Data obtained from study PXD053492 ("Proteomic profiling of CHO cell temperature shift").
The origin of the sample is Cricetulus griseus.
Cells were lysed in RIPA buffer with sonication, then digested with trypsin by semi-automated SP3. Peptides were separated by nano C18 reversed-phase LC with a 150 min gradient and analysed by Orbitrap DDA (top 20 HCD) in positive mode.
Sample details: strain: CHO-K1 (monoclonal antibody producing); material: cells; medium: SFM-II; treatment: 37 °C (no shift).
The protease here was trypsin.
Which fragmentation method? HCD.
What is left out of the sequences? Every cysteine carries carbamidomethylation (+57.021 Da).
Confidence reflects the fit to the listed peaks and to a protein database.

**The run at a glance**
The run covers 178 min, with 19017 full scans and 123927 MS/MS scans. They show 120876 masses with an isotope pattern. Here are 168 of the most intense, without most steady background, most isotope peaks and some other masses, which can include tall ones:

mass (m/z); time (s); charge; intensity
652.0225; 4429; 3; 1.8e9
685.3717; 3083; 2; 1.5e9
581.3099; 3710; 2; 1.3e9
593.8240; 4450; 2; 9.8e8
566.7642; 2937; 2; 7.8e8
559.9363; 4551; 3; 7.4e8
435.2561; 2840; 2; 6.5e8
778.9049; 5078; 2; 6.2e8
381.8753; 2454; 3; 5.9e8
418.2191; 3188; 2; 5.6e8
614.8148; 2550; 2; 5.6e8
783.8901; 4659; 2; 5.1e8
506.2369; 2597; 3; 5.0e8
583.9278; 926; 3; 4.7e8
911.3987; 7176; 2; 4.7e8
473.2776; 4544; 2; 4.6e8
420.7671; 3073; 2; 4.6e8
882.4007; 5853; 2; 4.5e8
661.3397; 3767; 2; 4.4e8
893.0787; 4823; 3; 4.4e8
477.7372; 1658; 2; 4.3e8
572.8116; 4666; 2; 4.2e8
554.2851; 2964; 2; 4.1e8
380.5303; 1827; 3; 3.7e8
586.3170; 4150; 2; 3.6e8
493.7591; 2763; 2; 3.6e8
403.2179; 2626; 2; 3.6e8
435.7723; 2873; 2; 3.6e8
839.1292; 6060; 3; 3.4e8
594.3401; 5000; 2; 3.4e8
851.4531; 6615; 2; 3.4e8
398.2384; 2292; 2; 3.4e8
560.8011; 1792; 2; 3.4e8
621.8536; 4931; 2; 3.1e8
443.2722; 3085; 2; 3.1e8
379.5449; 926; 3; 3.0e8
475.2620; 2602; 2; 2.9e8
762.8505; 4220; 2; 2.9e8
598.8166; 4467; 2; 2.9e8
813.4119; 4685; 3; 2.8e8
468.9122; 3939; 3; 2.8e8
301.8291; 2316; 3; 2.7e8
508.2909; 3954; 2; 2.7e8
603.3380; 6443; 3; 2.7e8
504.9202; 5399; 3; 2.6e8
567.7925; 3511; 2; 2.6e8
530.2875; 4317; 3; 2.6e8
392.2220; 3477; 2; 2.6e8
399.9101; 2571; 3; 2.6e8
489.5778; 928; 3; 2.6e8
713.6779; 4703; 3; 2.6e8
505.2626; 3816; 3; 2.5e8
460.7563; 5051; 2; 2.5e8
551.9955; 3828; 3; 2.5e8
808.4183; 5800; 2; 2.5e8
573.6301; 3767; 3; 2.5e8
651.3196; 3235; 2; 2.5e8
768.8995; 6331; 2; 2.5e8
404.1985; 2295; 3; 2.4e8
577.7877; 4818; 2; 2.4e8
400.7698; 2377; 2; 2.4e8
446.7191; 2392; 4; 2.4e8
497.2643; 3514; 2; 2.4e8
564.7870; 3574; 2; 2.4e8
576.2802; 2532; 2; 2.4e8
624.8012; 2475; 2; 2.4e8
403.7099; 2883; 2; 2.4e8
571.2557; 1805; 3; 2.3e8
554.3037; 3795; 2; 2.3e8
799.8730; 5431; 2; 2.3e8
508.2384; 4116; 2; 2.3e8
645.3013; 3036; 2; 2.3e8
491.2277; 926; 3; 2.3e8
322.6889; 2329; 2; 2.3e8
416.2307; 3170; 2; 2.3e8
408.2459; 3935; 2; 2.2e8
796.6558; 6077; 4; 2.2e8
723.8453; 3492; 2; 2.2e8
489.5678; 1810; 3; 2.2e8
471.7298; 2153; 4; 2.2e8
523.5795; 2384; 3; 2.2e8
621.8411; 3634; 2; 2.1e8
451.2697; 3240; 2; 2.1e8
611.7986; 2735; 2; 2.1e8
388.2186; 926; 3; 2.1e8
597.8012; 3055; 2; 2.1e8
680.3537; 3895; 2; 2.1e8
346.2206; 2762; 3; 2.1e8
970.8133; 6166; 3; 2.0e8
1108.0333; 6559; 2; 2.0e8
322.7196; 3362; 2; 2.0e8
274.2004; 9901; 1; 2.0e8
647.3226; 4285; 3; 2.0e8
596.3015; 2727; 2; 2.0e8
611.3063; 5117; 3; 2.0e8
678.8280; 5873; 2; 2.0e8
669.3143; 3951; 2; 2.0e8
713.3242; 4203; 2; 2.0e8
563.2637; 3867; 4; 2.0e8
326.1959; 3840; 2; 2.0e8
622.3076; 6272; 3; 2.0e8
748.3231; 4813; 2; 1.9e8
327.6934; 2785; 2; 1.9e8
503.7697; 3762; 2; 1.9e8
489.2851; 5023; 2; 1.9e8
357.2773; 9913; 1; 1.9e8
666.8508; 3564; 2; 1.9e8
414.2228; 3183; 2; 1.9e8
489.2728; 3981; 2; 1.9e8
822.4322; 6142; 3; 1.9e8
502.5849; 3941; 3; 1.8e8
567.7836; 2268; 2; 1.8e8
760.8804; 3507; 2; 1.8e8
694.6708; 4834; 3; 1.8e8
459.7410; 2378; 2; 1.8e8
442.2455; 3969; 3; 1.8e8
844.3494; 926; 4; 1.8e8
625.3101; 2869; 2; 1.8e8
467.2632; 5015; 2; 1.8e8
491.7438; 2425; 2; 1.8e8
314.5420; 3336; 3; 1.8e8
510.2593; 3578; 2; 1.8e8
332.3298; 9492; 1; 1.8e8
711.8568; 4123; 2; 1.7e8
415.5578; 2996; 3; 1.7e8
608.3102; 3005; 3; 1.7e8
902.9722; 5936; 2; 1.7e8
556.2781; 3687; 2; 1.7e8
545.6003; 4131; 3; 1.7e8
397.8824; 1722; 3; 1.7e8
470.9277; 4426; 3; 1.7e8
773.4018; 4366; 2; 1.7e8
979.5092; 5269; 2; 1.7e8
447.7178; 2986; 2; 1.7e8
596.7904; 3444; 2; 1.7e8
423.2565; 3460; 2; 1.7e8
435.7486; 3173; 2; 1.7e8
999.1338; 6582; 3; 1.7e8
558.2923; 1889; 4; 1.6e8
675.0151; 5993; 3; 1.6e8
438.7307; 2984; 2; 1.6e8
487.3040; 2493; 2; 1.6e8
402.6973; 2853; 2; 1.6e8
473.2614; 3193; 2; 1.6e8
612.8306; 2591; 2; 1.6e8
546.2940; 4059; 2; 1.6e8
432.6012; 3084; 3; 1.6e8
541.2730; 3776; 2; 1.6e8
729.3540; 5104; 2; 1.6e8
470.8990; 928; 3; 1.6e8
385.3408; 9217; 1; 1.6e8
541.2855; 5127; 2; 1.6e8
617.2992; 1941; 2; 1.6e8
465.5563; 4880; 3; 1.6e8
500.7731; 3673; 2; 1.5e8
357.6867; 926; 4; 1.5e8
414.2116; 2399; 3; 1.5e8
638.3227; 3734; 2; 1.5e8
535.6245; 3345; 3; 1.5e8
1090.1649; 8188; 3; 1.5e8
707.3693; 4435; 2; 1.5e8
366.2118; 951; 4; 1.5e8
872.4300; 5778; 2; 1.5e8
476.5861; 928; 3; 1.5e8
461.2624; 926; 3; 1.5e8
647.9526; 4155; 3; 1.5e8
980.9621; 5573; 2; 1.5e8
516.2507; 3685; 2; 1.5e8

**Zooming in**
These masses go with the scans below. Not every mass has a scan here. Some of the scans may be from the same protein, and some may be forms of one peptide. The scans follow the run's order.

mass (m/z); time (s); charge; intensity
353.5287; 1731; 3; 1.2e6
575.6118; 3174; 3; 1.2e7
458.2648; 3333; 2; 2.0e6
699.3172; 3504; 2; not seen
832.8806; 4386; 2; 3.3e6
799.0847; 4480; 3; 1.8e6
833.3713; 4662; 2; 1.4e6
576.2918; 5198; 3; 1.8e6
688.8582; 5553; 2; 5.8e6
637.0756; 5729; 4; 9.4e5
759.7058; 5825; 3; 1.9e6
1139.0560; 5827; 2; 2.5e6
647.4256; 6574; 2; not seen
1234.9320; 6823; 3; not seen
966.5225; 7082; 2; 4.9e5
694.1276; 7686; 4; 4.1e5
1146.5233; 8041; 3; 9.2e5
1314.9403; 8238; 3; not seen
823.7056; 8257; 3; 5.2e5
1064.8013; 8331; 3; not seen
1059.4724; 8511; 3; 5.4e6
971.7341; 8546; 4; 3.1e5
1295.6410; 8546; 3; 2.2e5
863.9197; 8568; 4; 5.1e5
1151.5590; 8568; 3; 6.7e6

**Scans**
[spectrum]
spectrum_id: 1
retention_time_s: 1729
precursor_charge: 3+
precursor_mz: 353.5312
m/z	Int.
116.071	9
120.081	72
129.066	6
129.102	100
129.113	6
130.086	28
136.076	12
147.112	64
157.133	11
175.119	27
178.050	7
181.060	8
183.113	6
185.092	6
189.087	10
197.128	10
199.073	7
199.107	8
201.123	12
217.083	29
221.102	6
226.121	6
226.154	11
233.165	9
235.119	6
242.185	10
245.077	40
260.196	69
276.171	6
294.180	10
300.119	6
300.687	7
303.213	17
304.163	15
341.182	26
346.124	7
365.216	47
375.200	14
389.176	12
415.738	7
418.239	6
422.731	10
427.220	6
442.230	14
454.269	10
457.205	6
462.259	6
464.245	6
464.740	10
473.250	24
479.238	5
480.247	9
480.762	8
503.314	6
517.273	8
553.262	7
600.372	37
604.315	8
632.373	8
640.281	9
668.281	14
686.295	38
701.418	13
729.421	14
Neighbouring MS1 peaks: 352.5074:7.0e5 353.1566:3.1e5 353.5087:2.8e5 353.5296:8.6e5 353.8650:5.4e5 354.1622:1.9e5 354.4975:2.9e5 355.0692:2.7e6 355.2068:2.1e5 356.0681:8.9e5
Best candidate: ITDPTIDKR 98%
Protein: [histone-H3]-N(6),N(6)-dimethyl-L-lysine(4) FAD-dependent demethylase (Kdm1b, G3GUG6)
Fragment assignments:
129.11: Imm-R
175.12: y1+
197.13: b2-H2O+
303.21: y2+
365.22: y6++
418.24: y3+
422.73: y7++
427.22: b4+
464.25: y8-H2O++
464.74: y8-NH3++
473.25: y8++
632.37: y5+
729.42: y6+

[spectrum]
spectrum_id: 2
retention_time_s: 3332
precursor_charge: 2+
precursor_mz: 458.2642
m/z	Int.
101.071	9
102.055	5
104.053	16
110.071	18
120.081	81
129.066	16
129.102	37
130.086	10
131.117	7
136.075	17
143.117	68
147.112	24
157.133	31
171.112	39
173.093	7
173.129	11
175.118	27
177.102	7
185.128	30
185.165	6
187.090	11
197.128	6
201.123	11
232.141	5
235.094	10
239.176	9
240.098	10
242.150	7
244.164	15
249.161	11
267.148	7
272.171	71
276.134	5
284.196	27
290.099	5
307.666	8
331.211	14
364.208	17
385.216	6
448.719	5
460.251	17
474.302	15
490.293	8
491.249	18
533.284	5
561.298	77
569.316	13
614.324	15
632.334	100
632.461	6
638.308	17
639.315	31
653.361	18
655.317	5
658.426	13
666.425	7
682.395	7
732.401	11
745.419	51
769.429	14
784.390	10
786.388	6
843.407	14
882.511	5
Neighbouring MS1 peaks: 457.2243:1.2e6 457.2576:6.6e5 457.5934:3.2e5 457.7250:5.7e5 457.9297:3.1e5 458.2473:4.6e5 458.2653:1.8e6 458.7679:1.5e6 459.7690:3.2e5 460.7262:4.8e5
Best candidate: GLLATEVGR 99%
Protein: Protein bicaudal D homolog 2 isoform X2 (Bicd2, A0A9J7FT12)
Fragment assignments:
102.06: Imm-E
143.12: a2+
171.11: b2+
175.12: y1+
232.14: y2+
284.20: b3+
307.67: y6-H2O++
331.21: y3+
364.21: y7-H2O++
460.25: y4+
561.30: y5+
614.32: y6-H2O+
632.33: y6+
745.42: y7+

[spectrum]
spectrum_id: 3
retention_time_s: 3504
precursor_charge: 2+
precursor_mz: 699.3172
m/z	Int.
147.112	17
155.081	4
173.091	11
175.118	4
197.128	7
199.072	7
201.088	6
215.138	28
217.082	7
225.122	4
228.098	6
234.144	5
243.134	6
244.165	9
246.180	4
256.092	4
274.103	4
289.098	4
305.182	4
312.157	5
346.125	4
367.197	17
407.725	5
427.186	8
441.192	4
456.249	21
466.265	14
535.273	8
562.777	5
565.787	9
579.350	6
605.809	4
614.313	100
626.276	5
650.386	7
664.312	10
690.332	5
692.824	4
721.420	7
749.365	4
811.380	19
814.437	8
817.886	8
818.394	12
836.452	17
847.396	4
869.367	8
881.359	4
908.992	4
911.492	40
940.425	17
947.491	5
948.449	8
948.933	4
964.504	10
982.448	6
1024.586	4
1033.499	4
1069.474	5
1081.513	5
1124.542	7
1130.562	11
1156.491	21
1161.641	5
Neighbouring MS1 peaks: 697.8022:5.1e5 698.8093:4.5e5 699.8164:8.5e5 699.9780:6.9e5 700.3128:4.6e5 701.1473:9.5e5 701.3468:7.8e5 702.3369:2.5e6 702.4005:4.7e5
Best candidate: DGTCQDAAIVGYK 98%
Protein: Profilin (Pfn1, A0A3L7GNI5)
Fragment assignments:
147.11: y1+
256.09: b3-H2O+
274.10: b3+
367.20: y3+
466.27: y4+
562.78: y10++
579.35: y5+
650.39: y6+
721.42: y7+
836.45: y8+
947.49: y9-NH3+
964.50: y9+
1124.54: y10+

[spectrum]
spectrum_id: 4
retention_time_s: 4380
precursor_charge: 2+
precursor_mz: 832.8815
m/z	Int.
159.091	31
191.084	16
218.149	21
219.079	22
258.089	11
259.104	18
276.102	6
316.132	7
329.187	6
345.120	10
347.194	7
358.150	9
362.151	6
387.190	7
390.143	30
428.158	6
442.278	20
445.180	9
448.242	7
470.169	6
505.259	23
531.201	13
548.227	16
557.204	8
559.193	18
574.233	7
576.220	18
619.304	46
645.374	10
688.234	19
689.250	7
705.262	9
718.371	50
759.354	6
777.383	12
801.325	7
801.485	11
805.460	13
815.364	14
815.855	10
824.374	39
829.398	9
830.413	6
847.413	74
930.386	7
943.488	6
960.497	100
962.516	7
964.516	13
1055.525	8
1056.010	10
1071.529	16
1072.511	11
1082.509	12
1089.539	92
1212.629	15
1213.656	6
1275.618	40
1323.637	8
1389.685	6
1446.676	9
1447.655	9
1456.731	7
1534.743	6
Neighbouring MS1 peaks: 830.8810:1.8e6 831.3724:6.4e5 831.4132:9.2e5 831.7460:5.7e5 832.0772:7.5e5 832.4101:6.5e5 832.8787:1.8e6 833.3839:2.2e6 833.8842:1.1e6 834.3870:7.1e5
Best candidate: MSGNWELEVNGTEAK 99%
Protein: Complement component 1 Q subcomponent-binding protein, mitochondrial (C1qbp, A0A3L7GNH2)
Fragment assignments:
159.09: Imm-W
191.08: a2+
218.15: y2+
219.08: b2+
258.09: b3-H2O+
259.10: internal-SGN
276.10: b3+
347.19: y3+
358.15: internal-GNW
362.15: a4+
390.14: b4+
445.18: internal-SGNW
448.24: y4+
505.26: y5+
548.23: a5+
559.19: b5-NH3+
576.22: b5+
619.30: y6+
688.23: b6-NH3+
705.26: b6+
718.37: y7+
801.33: b7-NH3+
824.37: prec-NH3++
829.40: y8-H2O+
847.41: y8+
960.50: y9+
1071.53: y10-H2O+
1072.51: y10-NH3+
1089.54: y10+
1275.62: y11+
1446.68: y13+

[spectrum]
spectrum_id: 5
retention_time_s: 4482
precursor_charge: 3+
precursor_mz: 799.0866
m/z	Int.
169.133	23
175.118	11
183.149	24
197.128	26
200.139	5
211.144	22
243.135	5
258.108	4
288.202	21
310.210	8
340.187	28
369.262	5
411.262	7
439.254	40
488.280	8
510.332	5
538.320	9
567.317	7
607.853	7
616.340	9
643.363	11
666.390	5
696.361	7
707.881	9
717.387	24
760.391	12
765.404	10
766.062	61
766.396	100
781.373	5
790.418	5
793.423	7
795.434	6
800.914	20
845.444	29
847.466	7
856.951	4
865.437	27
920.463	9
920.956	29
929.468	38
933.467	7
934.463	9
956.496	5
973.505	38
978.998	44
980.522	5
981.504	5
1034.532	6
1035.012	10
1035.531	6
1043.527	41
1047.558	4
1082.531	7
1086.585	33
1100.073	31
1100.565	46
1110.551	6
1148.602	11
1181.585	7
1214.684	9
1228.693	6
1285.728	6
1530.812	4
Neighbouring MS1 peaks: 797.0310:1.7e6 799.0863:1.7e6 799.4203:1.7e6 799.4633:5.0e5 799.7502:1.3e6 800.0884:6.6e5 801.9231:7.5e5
Best candidate: VPLEVQEADEAKLQQTQAELR 99%
Protein: Valine--tRNA ligase (Vars1, A0A8C2LJF8)
Fragment assignments:
169.13: a2+
175.12: y1+
183.15: internal-PL-CO
197.13: b2+
200.14: internal-AK
211.14: internal-PL
243.14: internal-LE
258.11: internal-QE
288.20: y2+
310.21: b3+
340.19: internal-PLE
411.26: a4+
439.25: b4+
488.28: y4+
538.32: b5+
607.85: y10++
616.34: y5+
643.36: y11++
666.39: b6+
707.88: y12++
717.39: y6+
765.40: y13++
766.06: y20+++
766.40: y20+++ M+1
793.42: prec-NH3+++
795.43: b7+
800.91: y14++
845.44: y7+
865.44: y15++
920.46: y16-H2O++
920.96: y16-NH3++
929.47: y16++
956.50: y8-NH3+
973.51: y8+
979.00: y17++
981.50: b9+
1034.53: y18-H2O++
1035.01: y18-NH3++
1043.53: y18++
1082.53: a10+
1086.59: y9+
1100.07: y19++
1100.57: y19++ M+1
1110.55: b10+
1148.60: y20++
1181.59: b11+
1214.68: y10+
1285.73: y11+

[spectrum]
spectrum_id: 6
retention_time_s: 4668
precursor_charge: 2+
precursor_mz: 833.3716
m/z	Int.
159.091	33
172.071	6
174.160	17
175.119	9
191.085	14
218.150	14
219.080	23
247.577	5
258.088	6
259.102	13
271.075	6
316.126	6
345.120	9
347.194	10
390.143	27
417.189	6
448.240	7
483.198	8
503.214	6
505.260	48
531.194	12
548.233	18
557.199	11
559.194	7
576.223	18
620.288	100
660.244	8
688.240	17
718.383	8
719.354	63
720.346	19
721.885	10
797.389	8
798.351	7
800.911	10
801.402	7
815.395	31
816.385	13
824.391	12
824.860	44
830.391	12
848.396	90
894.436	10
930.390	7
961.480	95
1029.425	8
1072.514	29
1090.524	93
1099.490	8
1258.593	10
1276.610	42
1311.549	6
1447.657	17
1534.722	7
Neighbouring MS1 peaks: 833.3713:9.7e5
Compared with scan 4, this peptide measures about 0.98 Da heavier. The peaks in common include that scan's b2+, b4+, b5+, y2+, y3+, y4+ and y5+. Moved by the same mass: scan 4's y6+ to 620.29, y7+ to 719.35, y8+ to 848.40, y9+ to 961.48, y10+ to 1090.52.
Best candidate: MSGNWELEVN(deam)GTEAK 99%
Protein: Complement component 1 Q subcomponent-binding protein, mitochondrial (C1qbp, A0A3L7GNH2)
Fragment assignments:
159.09: Imm-W
172.07: internal-GN
191.09: a2+
218.15: y2+
219.08: b2+
258.09: b3-H2O+
259.10: internal-SGN
347.19: y3+
390.14: b4+
448.24: y4+
505.26: y5+
559.19: b5-NH3+
576.22: b5+
620.29: y6+
688.24: b6-NH3+
719.35: y7+
824.86: prec-NH3++
830.39: y8-H2O+
848.40: y8+
961.48: y9+
1029.43: b9-NH3+
1072.51: y10-H2O+
1090.52: y10+
1258.59: y11-H2O+
1276.61: y11+
1447.66: y13+
1534.72: y14+

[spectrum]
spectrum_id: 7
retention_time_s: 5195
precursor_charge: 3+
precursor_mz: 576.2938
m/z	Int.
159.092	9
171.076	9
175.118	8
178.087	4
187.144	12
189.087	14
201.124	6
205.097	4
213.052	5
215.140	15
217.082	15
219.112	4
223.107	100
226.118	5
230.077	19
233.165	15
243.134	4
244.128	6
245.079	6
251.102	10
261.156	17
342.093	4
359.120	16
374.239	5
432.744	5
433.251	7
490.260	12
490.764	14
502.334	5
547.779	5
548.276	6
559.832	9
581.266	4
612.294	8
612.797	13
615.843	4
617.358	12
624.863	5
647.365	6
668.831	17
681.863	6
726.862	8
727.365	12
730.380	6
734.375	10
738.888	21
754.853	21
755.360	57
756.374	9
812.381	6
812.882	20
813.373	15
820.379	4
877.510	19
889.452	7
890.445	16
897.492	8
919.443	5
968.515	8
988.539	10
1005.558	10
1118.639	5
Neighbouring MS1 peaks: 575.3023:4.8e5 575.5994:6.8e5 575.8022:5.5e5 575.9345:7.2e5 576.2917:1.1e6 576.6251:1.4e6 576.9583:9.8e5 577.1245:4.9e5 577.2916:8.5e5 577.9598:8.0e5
Best candidate: SYNDELQFLDKINK 99%
Protein: RNA-splicing ligase RtcB homolog (Rtcb, A0A061IPK2)
Fragment assignments:
223.11: a2+
244.13: y2-NH3+
251.10: b2+
261.16: y2+
359.12: internal-NDE
374.24: y3+
502.33: y4+
559.83: y9++
615.84: y10-NH3++
617.36: y5+
681.86: y11++
730.38: y12-NH3++
738.89: y12++
877.51: y7+
988.54: y8-NH3+
1005.56: y8+
1118.64: y9+

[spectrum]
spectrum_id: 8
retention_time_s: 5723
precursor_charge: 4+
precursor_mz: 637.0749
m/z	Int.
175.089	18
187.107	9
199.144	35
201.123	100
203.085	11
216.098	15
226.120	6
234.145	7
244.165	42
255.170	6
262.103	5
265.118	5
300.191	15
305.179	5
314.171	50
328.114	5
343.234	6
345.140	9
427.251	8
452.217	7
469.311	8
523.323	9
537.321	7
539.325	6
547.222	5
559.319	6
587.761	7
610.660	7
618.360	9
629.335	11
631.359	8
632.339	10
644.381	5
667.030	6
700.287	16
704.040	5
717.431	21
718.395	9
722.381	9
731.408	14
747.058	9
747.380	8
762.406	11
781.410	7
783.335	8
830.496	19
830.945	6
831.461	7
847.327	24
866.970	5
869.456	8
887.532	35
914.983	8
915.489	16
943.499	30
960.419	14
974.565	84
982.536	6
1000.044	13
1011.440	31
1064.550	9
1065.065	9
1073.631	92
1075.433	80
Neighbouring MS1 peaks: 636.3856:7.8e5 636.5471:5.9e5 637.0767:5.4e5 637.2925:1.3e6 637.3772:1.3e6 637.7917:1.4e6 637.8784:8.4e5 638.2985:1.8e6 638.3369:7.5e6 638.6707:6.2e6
Best candidate: MASQELGPAVDKDKEALMEEILK 90%
Protein: Protein bicaudal D homolog 2 isoform X2 (Bicd2, A0A9J7FT12)
Fragment assignments:
175.09: a2+
203.09: b2+
547.22: b5+
629.34: y17+++
631.36: y5+
667.03: y18+++
700.29: b7-NH3+
762.41: y6+
781.41: y13++
830.95: y14++
914.98: y16++
915.49: y16++ M+1
943.50: y17++
1000.04: y18++
1064.55: y19++

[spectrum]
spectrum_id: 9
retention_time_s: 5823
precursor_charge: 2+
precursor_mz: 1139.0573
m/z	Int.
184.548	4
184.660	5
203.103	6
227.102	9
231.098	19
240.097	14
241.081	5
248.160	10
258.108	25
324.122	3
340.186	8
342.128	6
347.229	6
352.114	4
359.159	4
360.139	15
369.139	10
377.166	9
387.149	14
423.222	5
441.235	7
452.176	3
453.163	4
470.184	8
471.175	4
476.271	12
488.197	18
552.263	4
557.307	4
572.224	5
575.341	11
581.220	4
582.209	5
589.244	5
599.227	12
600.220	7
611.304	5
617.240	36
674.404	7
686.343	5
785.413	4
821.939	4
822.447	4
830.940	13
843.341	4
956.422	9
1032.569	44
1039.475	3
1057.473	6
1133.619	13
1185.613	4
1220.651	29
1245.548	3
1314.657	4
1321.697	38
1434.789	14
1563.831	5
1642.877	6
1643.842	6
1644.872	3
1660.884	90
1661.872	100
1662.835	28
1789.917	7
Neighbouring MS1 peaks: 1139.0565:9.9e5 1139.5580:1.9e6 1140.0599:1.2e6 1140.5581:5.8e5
Best candidate: TEEQEPELTSTPNFVVEVTK 99%
Protein: Complement component 1 Q subcomponent-binding protein, mitochondrial (C1qbp, A0A3L7GNH2)
Fragment assignments:
203.10: a2+
227.10: internal-EP
231.10: b2+
240.10: internal-EQ-H2O
248.16: y2+
258.11: internal-EQ
340.19: internal-PEL
342.13: b3-H2O+
347.23: y3+
360.14: b3+
369.14: internal-EEQ-H2O
387.15: internal-EEQ
441.24: internal-PELT
470.18: b4-H2O+
471.18: b4-NH3+
476.27: y4+
488.20: b4+
557.31: internal-PNFVV
575.34: y5+
589.24: a5+
599.23: b5-H2O+
600.22: b5-NH3+
617.24: b5+
674.40: y6+
821.94: y15-H2O++
822.45: y15-H2O++ M+1
830.94: y15++
843.34: b7+
956.42: b8+
1032.57: y9+
1057.47: b9+
1133.62: y10+
1220.65: y11+
1245.55: b11+
1321.70: y12+
1434.79: y13+
1563.83: y14+
1642.88: y15-H2O+
1643.84: y15-NH3+
1660.88: y15+
1789.92: y16+

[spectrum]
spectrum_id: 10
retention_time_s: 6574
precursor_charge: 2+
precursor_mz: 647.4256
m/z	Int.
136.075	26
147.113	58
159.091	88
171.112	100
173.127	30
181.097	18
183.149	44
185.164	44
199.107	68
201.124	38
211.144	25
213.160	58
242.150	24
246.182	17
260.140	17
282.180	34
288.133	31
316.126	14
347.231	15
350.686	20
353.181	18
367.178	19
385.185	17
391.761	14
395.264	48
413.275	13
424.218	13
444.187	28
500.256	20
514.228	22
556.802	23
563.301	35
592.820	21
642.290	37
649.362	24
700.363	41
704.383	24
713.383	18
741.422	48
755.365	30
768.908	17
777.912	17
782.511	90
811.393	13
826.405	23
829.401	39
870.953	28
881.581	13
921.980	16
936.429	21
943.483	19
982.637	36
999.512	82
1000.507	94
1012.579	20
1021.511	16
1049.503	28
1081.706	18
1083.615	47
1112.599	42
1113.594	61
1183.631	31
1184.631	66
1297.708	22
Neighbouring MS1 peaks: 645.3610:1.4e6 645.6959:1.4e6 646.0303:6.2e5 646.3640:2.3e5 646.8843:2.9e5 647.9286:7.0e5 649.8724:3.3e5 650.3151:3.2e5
Best candidate: VLVTVPLAILQK 90%
Protein: [histone-H3]-N(6),N(6)-dimethyl-L-lysine(4) FAD-dependent demethylase (Kdm1b, G3GUG6)
Fragment assignments:
147.11: y1+
185.16: a2+
213.16: b2+
391.76: y7++
395.26: b4-H2O+
413.28: b4+
782.51: y7+
881.58: y8+
982.64: y9+
1081.71: y10+

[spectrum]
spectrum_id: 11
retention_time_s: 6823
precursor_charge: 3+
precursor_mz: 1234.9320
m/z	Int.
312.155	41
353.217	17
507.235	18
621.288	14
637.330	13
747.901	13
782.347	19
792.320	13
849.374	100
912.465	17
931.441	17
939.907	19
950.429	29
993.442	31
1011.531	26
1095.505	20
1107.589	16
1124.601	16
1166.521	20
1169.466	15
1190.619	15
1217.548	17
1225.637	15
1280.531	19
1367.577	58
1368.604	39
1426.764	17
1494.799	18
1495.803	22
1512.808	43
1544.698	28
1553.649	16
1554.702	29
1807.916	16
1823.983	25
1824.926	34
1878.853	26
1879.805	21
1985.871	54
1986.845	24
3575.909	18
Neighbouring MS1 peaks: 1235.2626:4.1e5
Best candidate: QLLFSDHAVLTSLSPVDPVESVSNSETPMNSDTGK isolated at M+1 90%
Protein: Vezatin (Vezt, A0A8C2MI93)
Fragment assignments:
312.16: internal-PVD
507.24: y5+
621.29: y6+
747.90: b14-H2O++
849.37: y8+
912.47: b8+
939.91: y18++
950.43: y9+
1011.53: b9+
1095.51: y21++
1107.59: b10-NH3+
1124.60: b10+
1166.52: y11+
1225.64: b11+
1280.53: y12+
1367.58: y13+
1494.80: b14-H2O+
1495.80: b14-NH3+
1512.81: b14+
1553.65: y15+
1823.98: b17+
1878.85: y18+

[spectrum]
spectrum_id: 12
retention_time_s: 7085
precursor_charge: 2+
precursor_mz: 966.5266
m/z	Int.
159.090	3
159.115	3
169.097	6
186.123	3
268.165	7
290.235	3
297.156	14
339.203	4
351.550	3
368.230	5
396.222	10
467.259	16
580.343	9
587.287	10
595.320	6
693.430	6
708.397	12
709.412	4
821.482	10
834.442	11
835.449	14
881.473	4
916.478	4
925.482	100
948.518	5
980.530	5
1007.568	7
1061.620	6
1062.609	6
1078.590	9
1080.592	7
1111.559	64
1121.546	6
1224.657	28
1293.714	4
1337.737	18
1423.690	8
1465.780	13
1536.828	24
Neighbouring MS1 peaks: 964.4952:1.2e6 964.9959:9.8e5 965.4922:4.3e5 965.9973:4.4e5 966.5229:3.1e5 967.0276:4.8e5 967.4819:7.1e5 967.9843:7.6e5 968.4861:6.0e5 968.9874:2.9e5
Best candidate: GAPAVAQLLWPAGLGGPGGSR 90%
Protein: Valine--tRNA ligase (Vars1, A0A8C2LJF8)
Fragment assignments:
159.09: Imm-W
169.10: internal-AP
268.17: internal-PAV
297.16: b4+
339.20: internal-APAV
368.23: a5+
396.22: b5+
467.26: b6+
580.34: internal-PAVAQL
587.29: y7+
595.32: b7+
708.40: b8+
821.48: b9+
925.48: y11+
1007.57: b10+
1111.56: y12+
1224.66: y13+
1337.74: y14+
1465.78: y15+
1536.83: y16+

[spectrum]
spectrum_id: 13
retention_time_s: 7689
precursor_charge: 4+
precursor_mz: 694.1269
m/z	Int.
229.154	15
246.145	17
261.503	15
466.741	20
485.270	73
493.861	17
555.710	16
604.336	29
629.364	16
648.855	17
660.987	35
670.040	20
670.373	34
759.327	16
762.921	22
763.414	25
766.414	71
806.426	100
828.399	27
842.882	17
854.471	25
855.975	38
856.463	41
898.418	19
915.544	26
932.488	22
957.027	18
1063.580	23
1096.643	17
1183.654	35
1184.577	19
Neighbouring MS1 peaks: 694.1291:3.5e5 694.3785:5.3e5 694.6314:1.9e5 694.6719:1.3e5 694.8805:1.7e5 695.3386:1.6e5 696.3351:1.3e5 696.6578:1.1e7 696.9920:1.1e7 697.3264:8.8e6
Best candidate: KDGLAPPSPSLVSDLLSELHISEIQK 90%
Protein: Protein bicaudal D homolog 2 isoform X2 (Bicd2, A0A9J7FT12)
Fragment assignments:
466.74: b10-H2O++
485.27: b5+
604.34: y5+
648.86: y11++
670.04: y18+++
670.37: y18+++ M+1
762.92: y13++
766.41: b8+
806.43: y14++
854.47: y7+
855.98: y15++
932.49: b10-H2O+
1063.58: b11+
1183.65: y10+

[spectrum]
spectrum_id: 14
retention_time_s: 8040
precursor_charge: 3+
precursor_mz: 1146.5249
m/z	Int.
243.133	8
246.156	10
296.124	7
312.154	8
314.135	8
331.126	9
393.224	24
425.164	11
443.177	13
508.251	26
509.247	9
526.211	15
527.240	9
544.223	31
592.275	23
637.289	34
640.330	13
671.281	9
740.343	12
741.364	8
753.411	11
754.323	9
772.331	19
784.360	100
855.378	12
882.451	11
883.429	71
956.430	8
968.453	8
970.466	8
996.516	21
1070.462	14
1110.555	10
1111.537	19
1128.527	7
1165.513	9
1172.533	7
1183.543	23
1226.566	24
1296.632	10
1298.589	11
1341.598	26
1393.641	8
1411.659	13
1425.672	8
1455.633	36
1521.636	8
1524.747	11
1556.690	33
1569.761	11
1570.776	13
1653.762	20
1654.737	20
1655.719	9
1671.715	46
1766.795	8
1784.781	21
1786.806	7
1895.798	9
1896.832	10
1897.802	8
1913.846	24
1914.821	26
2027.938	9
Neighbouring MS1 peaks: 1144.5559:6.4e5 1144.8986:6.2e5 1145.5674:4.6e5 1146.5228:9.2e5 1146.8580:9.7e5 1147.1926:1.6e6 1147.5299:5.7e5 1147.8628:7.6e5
Best candidate: EVPESETPVDTNLIELDTNDDDIVFEDFAR 99%
Protein: Beta-arrestin-1 (Arrb1, A0A9J7JK29)
Fragment assignments:
243.13: internal-IE
246.16: y2+
296.12: internal-PES-H2O
312.15: internal-PVD
314.14: internal-PES
331.13: internal-DTN
393.22: y3+
443.18: internal-PESE
508.25: y4+
544.22: internal-PESET
637.29: y5+
640.33: internal-PVDTNL
671.28: b6+
754.32: b7-H2O+
772.33: b7+
784.36: y6+
883.43: y7+
968.45: b9+
996.52: y8+
1111.54: y9+
1226.57: y10+
1298.59: b12+
1341.60: y11+
1393.64: b13-H2O+
1411.66: b13+
1455.63: y12+
1524.75: b14+
1556.69: y13+
1653.76: b15+
1654.74: y29++
1671.72: y14+
1766.80: y15-H2O+
1784.78: y15+
1895.80: y16-H2O+
1896.83: y16-NH3+
1913.85: y16+

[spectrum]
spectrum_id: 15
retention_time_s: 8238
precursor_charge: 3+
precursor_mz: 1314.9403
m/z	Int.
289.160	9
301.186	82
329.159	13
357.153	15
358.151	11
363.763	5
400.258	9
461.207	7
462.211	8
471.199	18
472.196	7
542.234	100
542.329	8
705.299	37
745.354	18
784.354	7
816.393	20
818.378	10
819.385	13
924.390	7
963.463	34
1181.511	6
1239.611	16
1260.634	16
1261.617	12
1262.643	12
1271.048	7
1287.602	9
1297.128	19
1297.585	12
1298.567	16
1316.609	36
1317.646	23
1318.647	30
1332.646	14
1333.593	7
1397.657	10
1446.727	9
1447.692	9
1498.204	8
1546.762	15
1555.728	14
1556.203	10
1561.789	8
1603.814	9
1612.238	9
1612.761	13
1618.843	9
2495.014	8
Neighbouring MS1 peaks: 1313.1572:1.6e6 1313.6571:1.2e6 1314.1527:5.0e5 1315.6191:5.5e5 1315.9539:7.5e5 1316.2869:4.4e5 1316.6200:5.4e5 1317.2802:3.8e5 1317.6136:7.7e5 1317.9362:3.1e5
Best candidate: (ac)-AGWNAYIDSLM(ox)ADGTCQDAAIVGYKDSPSVWAAVPGK 90%
Protein: Profilin (Pfn1, A0A3L7GNI5)
Fragment assignments:
301.19: y3+
329.16: a3+
357.15: b3+
358.15: internal-GWN
400.26: y4+
471.20: b4+
542.23: b5+
542.33: y6+
705.30: b6+
818.38: b7+
1287.60: y25-H2O++
1333.59: b12-H2O+
1561.79: y15+
Likely co-fragmented peptide: EDSTMILQTGQEIMELDTSGFATQGPTVFAGNIGDNR (3+, m/z 1315.28): y2+ 289.16, y4+ 461.21, y7+ 745.35, y8+ 816.39, y9+ 963.46, y12+ 1260.63, y13+ 1317.65, y15+ 1546.76

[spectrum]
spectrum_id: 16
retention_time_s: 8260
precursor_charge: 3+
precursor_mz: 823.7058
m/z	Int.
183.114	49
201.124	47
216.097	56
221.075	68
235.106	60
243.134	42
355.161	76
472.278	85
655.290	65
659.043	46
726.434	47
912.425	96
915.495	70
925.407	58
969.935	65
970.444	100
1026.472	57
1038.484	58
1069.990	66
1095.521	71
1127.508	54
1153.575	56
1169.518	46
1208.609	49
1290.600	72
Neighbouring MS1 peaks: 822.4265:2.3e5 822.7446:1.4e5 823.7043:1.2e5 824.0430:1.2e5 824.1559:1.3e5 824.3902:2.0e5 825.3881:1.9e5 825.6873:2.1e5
Best candidate: NTDSLDWALYDHLMDFLEDR 90%
Protein: Complement component 1 Q subcomponent-binding protein, mitochondrial (C1qbp, A0A3L7GNH2)
Fragment assignments:
183.11: internal-SL-H2O
201.12: internal-SL
216.10: b2+
243.13: internal-LE
912.43: y14++
925.41: y7+
969.94: y15++
970.44: y15++ M+1
1026.47: y16++
1038.48: y8+
1069.99: y17++
1127.51: y18++
1169.52: y19-NH3++

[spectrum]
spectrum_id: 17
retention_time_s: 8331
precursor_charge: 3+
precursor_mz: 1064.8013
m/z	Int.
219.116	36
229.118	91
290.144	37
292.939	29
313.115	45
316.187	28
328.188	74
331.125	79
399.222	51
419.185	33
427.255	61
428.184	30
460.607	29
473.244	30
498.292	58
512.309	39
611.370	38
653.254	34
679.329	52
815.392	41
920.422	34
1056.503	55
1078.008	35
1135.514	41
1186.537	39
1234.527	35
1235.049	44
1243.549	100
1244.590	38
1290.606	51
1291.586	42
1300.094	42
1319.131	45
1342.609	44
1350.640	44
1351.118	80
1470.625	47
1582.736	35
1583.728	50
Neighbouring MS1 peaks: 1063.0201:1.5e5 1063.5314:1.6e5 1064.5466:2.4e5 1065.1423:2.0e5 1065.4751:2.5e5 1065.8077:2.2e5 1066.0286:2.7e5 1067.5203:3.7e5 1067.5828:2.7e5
Best candidate: DTNYTLNTDSLDWALYDHLM(ox)DFLEDR 90%
Protein: Complement component 1 Q subcomponent-binding protein, mitochondrial (C1qbp, A0A3L7GNH2)
Fragment assignments:
290.14: y2+
313.12: b3-H2O+
331.13: b3+
419.19: y3+
679.33: y5+
920.42: y14++
1078.01: y17++
1135.51: y18++
1234.53: y20-NH3++
1290.61: y21-H2O++
1582.74: y12+
1583.73: y12+ M+1

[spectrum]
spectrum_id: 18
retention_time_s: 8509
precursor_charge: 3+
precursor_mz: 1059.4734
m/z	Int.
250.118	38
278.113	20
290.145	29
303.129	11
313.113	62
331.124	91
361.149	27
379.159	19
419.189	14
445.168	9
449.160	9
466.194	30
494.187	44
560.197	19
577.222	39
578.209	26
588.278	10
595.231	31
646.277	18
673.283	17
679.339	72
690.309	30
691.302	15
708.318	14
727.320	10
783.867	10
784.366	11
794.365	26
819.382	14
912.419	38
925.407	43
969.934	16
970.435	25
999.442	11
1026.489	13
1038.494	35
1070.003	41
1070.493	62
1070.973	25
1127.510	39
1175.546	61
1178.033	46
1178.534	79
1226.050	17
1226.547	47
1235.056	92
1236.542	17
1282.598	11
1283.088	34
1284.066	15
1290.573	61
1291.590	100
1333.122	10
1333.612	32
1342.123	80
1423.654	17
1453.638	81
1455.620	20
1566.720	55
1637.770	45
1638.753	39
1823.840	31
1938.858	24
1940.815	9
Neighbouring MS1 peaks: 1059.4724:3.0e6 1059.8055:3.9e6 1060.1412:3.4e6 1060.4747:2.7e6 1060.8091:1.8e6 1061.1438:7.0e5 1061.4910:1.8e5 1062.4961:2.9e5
Relative to scan 17, this peptide measures about 15.98 Da lighter. The peaks in common include that scan's b3+, y2+, y3+ and y5+. Shifted by that mass, divided by the ion's charge: that scan's y12+ to 1566.72, y14++ to 912.42, y17++ to 1070.00, y18++ to 1127.51.
Best candidate: DTNYTLNTDSLDWALYDHLMDFLEDR 99%
Protein: Complement component 1 Q subcomponent-binding protein, mitochondrial (C1qbp, A0A3L7GNH2)
Fragment assignments:
250.12: internal-NY-CO
278.11: internal-NY
290.15: y2+
303.13: a3+
313.11: b3-H2O+
331.12: b3+
361.15: internal-TNY-H2O
379.16: internal-TNY
419.19: y3+
466.19: a4+
494.19: b4+
577.22: b5-H2O+
578.21: b5-NH3+
588.28: y9++
595.23: b5+
679.34: y5+
690.31: b6-H2O+
691.30: b6-NH3+
708.32: b6+
727.32: y11++
783.87: y12++
784.37: y12++ M+1
794.37: y6+
819.38: y13++
912.42: y14++
925.41: y7+
969.93: y15++
970.44: y15++ M+1
1026.49: y16++
1038.49: y8+
1070.00: y17++
1127.51: y18++
1175.55: y9+
1178.03: y19++
1178.53: y19++ M+1
1226.05: y20-H2O++
1226.55: y20-NH3++
1235.06: y20++
1282.60: y21-H2O++
1283.09: y21-NH3++
1290.57: y10+
1291.59: y21++
1333.12: y22-H2O++
1333.61: y22-NH3++
1342.12: y22++
1423.65: y23++
1453.64: y11+
1566.72: y12+
1637.77: y13+
1823.84: y14+
1938.86: y15+

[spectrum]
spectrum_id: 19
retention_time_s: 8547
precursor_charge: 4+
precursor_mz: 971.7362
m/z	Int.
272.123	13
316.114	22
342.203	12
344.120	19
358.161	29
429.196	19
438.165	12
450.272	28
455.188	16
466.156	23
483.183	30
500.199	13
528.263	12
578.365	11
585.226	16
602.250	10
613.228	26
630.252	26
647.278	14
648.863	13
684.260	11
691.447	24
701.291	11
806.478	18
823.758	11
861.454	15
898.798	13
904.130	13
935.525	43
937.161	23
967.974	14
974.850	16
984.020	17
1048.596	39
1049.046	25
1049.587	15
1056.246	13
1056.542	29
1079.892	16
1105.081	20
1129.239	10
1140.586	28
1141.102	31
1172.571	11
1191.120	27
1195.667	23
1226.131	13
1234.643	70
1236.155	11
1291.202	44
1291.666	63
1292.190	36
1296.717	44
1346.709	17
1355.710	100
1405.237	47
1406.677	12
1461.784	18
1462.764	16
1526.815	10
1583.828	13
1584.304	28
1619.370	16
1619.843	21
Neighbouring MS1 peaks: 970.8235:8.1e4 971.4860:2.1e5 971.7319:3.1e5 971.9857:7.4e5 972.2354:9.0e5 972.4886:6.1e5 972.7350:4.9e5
Best candidate: GVDNNFADELVELSTALEHQEYITFLEDLKGFVK 99%
Protein: Complement component 1 Q subcomponent-binding protein, mitochondrial (C1qbp, A0A3L7GNH2)
Fragment assignments:
272.12: b3+
316.11: internal-ADE
342.20: internal-ELV
344.12: internal-DNN
358.16: internal-DEL
429.20: internal-ADEL
450.27: y4+
483.18: b5-NH3+
578.37: y5+
630.25: b6-NH3+
647.28: b6+
648.86: y11++
691.45: y6+
701.29: b7-NH3+
806.48: y7+
904.13: y23+++
935.53: y8+
937.16: y24+++
974.85: y25+++
984.02: y16++
1048.60: y9+
1079.89: y28+++
1105.08: y18++
1140.59: y19++
1191.12: y20++
1195.67: y10+
1226.13: y21-NH3++
1234.64: y21++
1291.20: y22++
1296.72: y11+
1346.71: y23-H2O++
1355.71: y23++
1405.24: y24++
1461.78: y25++
1583.83: y27++

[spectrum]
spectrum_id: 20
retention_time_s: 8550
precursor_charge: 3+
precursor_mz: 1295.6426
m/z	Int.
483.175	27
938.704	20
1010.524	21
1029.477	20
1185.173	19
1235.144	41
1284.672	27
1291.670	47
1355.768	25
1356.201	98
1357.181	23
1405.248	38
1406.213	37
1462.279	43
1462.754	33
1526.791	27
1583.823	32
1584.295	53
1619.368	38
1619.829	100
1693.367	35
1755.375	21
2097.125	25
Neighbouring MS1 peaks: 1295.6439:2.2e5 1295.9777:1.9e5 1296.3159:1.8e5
Best candidate: GVDNNFADELVELSTALEHQ(deam)EYITFLEDLKGFVK 40%; alternatively none of these 60%
Protein: Complement component 1 Q subcomponent-binding protein, mitochondrial (C1qbp, A0A3L7GNH2), if the peptide is right
Fragment assignments:
483.18: b5-NH3+
1235.14: y21++
1291.67: y22++
1356.20: y23++
1462.28: y25++
1526.79: y26++
1584.30: y27++
1619.83: y28++
1693.37: y29++

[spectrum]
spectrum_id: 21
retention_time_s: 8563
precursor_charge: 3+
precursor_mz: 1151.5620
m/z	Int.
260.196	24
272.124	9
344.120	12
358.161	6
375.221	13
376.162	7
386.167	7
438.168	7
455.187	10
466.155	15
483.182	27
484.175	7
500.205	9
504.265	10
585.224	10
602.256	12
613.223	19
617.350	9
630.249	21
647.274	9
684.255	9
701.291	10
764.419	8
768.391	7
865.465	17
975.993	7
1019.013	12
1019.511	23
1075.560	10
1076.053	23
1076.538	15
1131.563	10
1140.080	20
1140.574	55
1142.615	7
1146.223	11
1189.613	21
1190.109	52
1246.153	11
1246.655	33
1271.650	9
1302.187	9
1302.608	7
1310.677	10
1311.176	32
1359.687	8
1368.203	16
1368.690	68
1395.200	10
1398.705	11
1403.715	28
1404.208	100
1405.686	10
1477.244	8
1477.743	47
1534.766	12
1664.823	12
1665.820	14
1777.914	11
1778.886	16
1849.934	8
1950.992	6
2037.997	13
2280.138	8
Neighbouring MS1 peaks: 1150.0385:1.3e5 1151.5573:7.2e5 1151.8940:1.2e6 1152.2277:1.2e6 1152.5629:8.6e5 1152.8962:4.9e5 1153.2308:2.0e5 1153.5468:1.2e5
Relative to scan 19, this peptide measures about 431.25 Da lighter. Shared peaks include scan 19's b3+ and b6+. Moved by the same mass: scan 19's y6+ to 260.20 (y2+ here), y7+ to 375.22 (y3+ here), y8+ to 504.27 (y4+ here), y9+ to 617.35 (y5+ here), y10+ to 764.42 (y6+ here).
Best candidate: GVDNNFADELVELSTALEHQEYITFLEDLK 99%
Protein: Complement component 1 Q subcomponent-binding protein, mitochondrial (C1qbp, A0A3L7GNH2)
Fragment assignments:
260.20: y2+
272.12: b3+
344.12: internal-DNN
358.16: internal-DEL
375.22: y3+
376.16: internal-NNF
386.17: b4+
483.18: b5-NH3+
500.21: b5+
504.27: y4+
617.35: y5+
630.25: b6-NH3+
647.27: b6+
701.29: b7-NH3+
764.42: y6+
768.39: y12++
865.47: y7+
1019.01: y17++
1019.51: y17++ M+1
1075.56: y18++
1076.05: y18++ M+1
1131.56: y19-NH3++
1140.08: y19++
1189.61: y20++
1190.11: y20++ M+1
1246.15: y21++
1310.68: y22++
1359.69: y23-NH3++
1368.20: y23++
1395.20: y24-NH3++
1398.71: y11+
1403.72: y24++
1477.24: y25++
1664.82: y13+
1665.82: y13+ M+1
1777.91: y14+

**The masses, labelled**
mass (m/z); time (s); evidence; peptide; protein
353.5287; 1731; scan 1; ITDPTIDKR; Kdm1b
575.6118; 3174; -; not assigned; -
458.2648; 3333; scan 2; GLLATEVGR; Bicd2
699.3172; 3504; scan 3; DGTCQDAAIVGYK; Pfn1
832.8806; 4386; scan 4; MSGNWELEVNGTEAK; C1qbp
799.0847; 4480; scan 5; VPLEVQEADEAKLQQTQAELR; Vars1
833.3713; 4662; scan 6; MSGNWELEVN(deam)GTEAK; C1qbp
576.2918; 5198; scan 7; SYNDELQFLDKINK; Rtcb
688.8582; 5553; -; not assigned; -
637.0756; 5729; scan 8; MASQELGPAVDKDKEALMEEILK; Bicd2
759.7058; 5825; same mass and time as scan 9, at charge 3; TEEQEPELTSTPNFVVEVTK; C1qbp
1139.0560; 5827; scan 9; TEEQEPELTSTPNFVVEVTK; C1qbp
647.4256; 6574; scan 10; VLVTVPLAILQK; Kdm1b
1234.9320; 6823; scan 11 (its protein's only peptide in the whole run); QLLFSDHAVLTSLSPVDPVESVSNSETPMNSDTGK isolated at M+1; Vezt (rests on one peptide)
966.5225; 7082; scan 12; GAPAVAQLLWPAGLGGPGGSR; Vars1
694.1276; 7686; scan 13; KDGLAPPSPSLVSDLLSELHISEIQK; Bicd2
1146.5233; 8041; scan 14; EVPESETPVDTNLIELDTNDDDIVFEDFAR; Arrb1
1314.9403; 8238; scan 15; (ac)-AGWNAYIDSLM(ox)ADGTCQDAAIVGYKDSPSVWAAVPGK; Pfn1
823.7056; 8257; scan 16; NTDSLDWALYDHLMDFLEDR; C1qbp
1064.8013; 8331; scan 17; DTNYTLNTDSLDWALYDHLM(ox)DFLEDR; C1qbp
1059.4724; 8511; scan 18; DTNYTLNTDSLDWALYDHLMDFLEDR; C1qbp
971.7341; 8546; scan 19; GVDNNFADELVELSTALEHQEYITFLEDLKGFVK; C1qbp
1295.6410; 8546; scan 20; GVDNNFADELVELSTALEHQ(deam)EYITFLEDLKGFVK (only a guess); C1qbp, if the peptide is right
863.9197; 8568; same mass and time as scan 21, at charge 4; GVDNNFADELVELSTALEHQEYITFLEDLK; C1qbp
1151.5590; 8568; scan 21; GVDNNFADELVELSTALEHQEYITFLEDLK; C1qbp

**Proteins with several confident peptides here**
- Scans 1 and 10: 2 peptides of [histone-H3]-N(6),N(6)-dimethyl-L-lysine(4) FAD-dependent demethylase (Kdm1b, G3GUG6). These scans cover residues 476-484 and 625-636 of its 822 residues.
- Scans 2, 8 and 13: 3 peptides of Protein bicaudal D homolog 2 isoform X2 (Bicd2, A0A9J7FT12). These scans cover residues 324-349, 585-593 and 652-674 of its 851 residues.
- Scans 3 and 15: 2 peptides of Profilin (Pfn1, A0A3L7GNI5). These scans cover residues 2-38 of its 140 residues.
- Scans 4, 6, 9, 16, 17, 18, 19 and 21: 6 peptides of Complement component 1 Q subcomponent-binding protein, mitochondrial (C1qbp, A0A3L7GNH2). These scans cover residues 103-117, 154-173 and 217-276 of its 278 residues. Scan 20 may belong here too.
- Scans 5 and 12: 2 peptides of Valine--tRNA ligase (Vars1, A0A8C2LJF8). These scans cover residues 71-91 and 1240-1260 of its 1273 residues.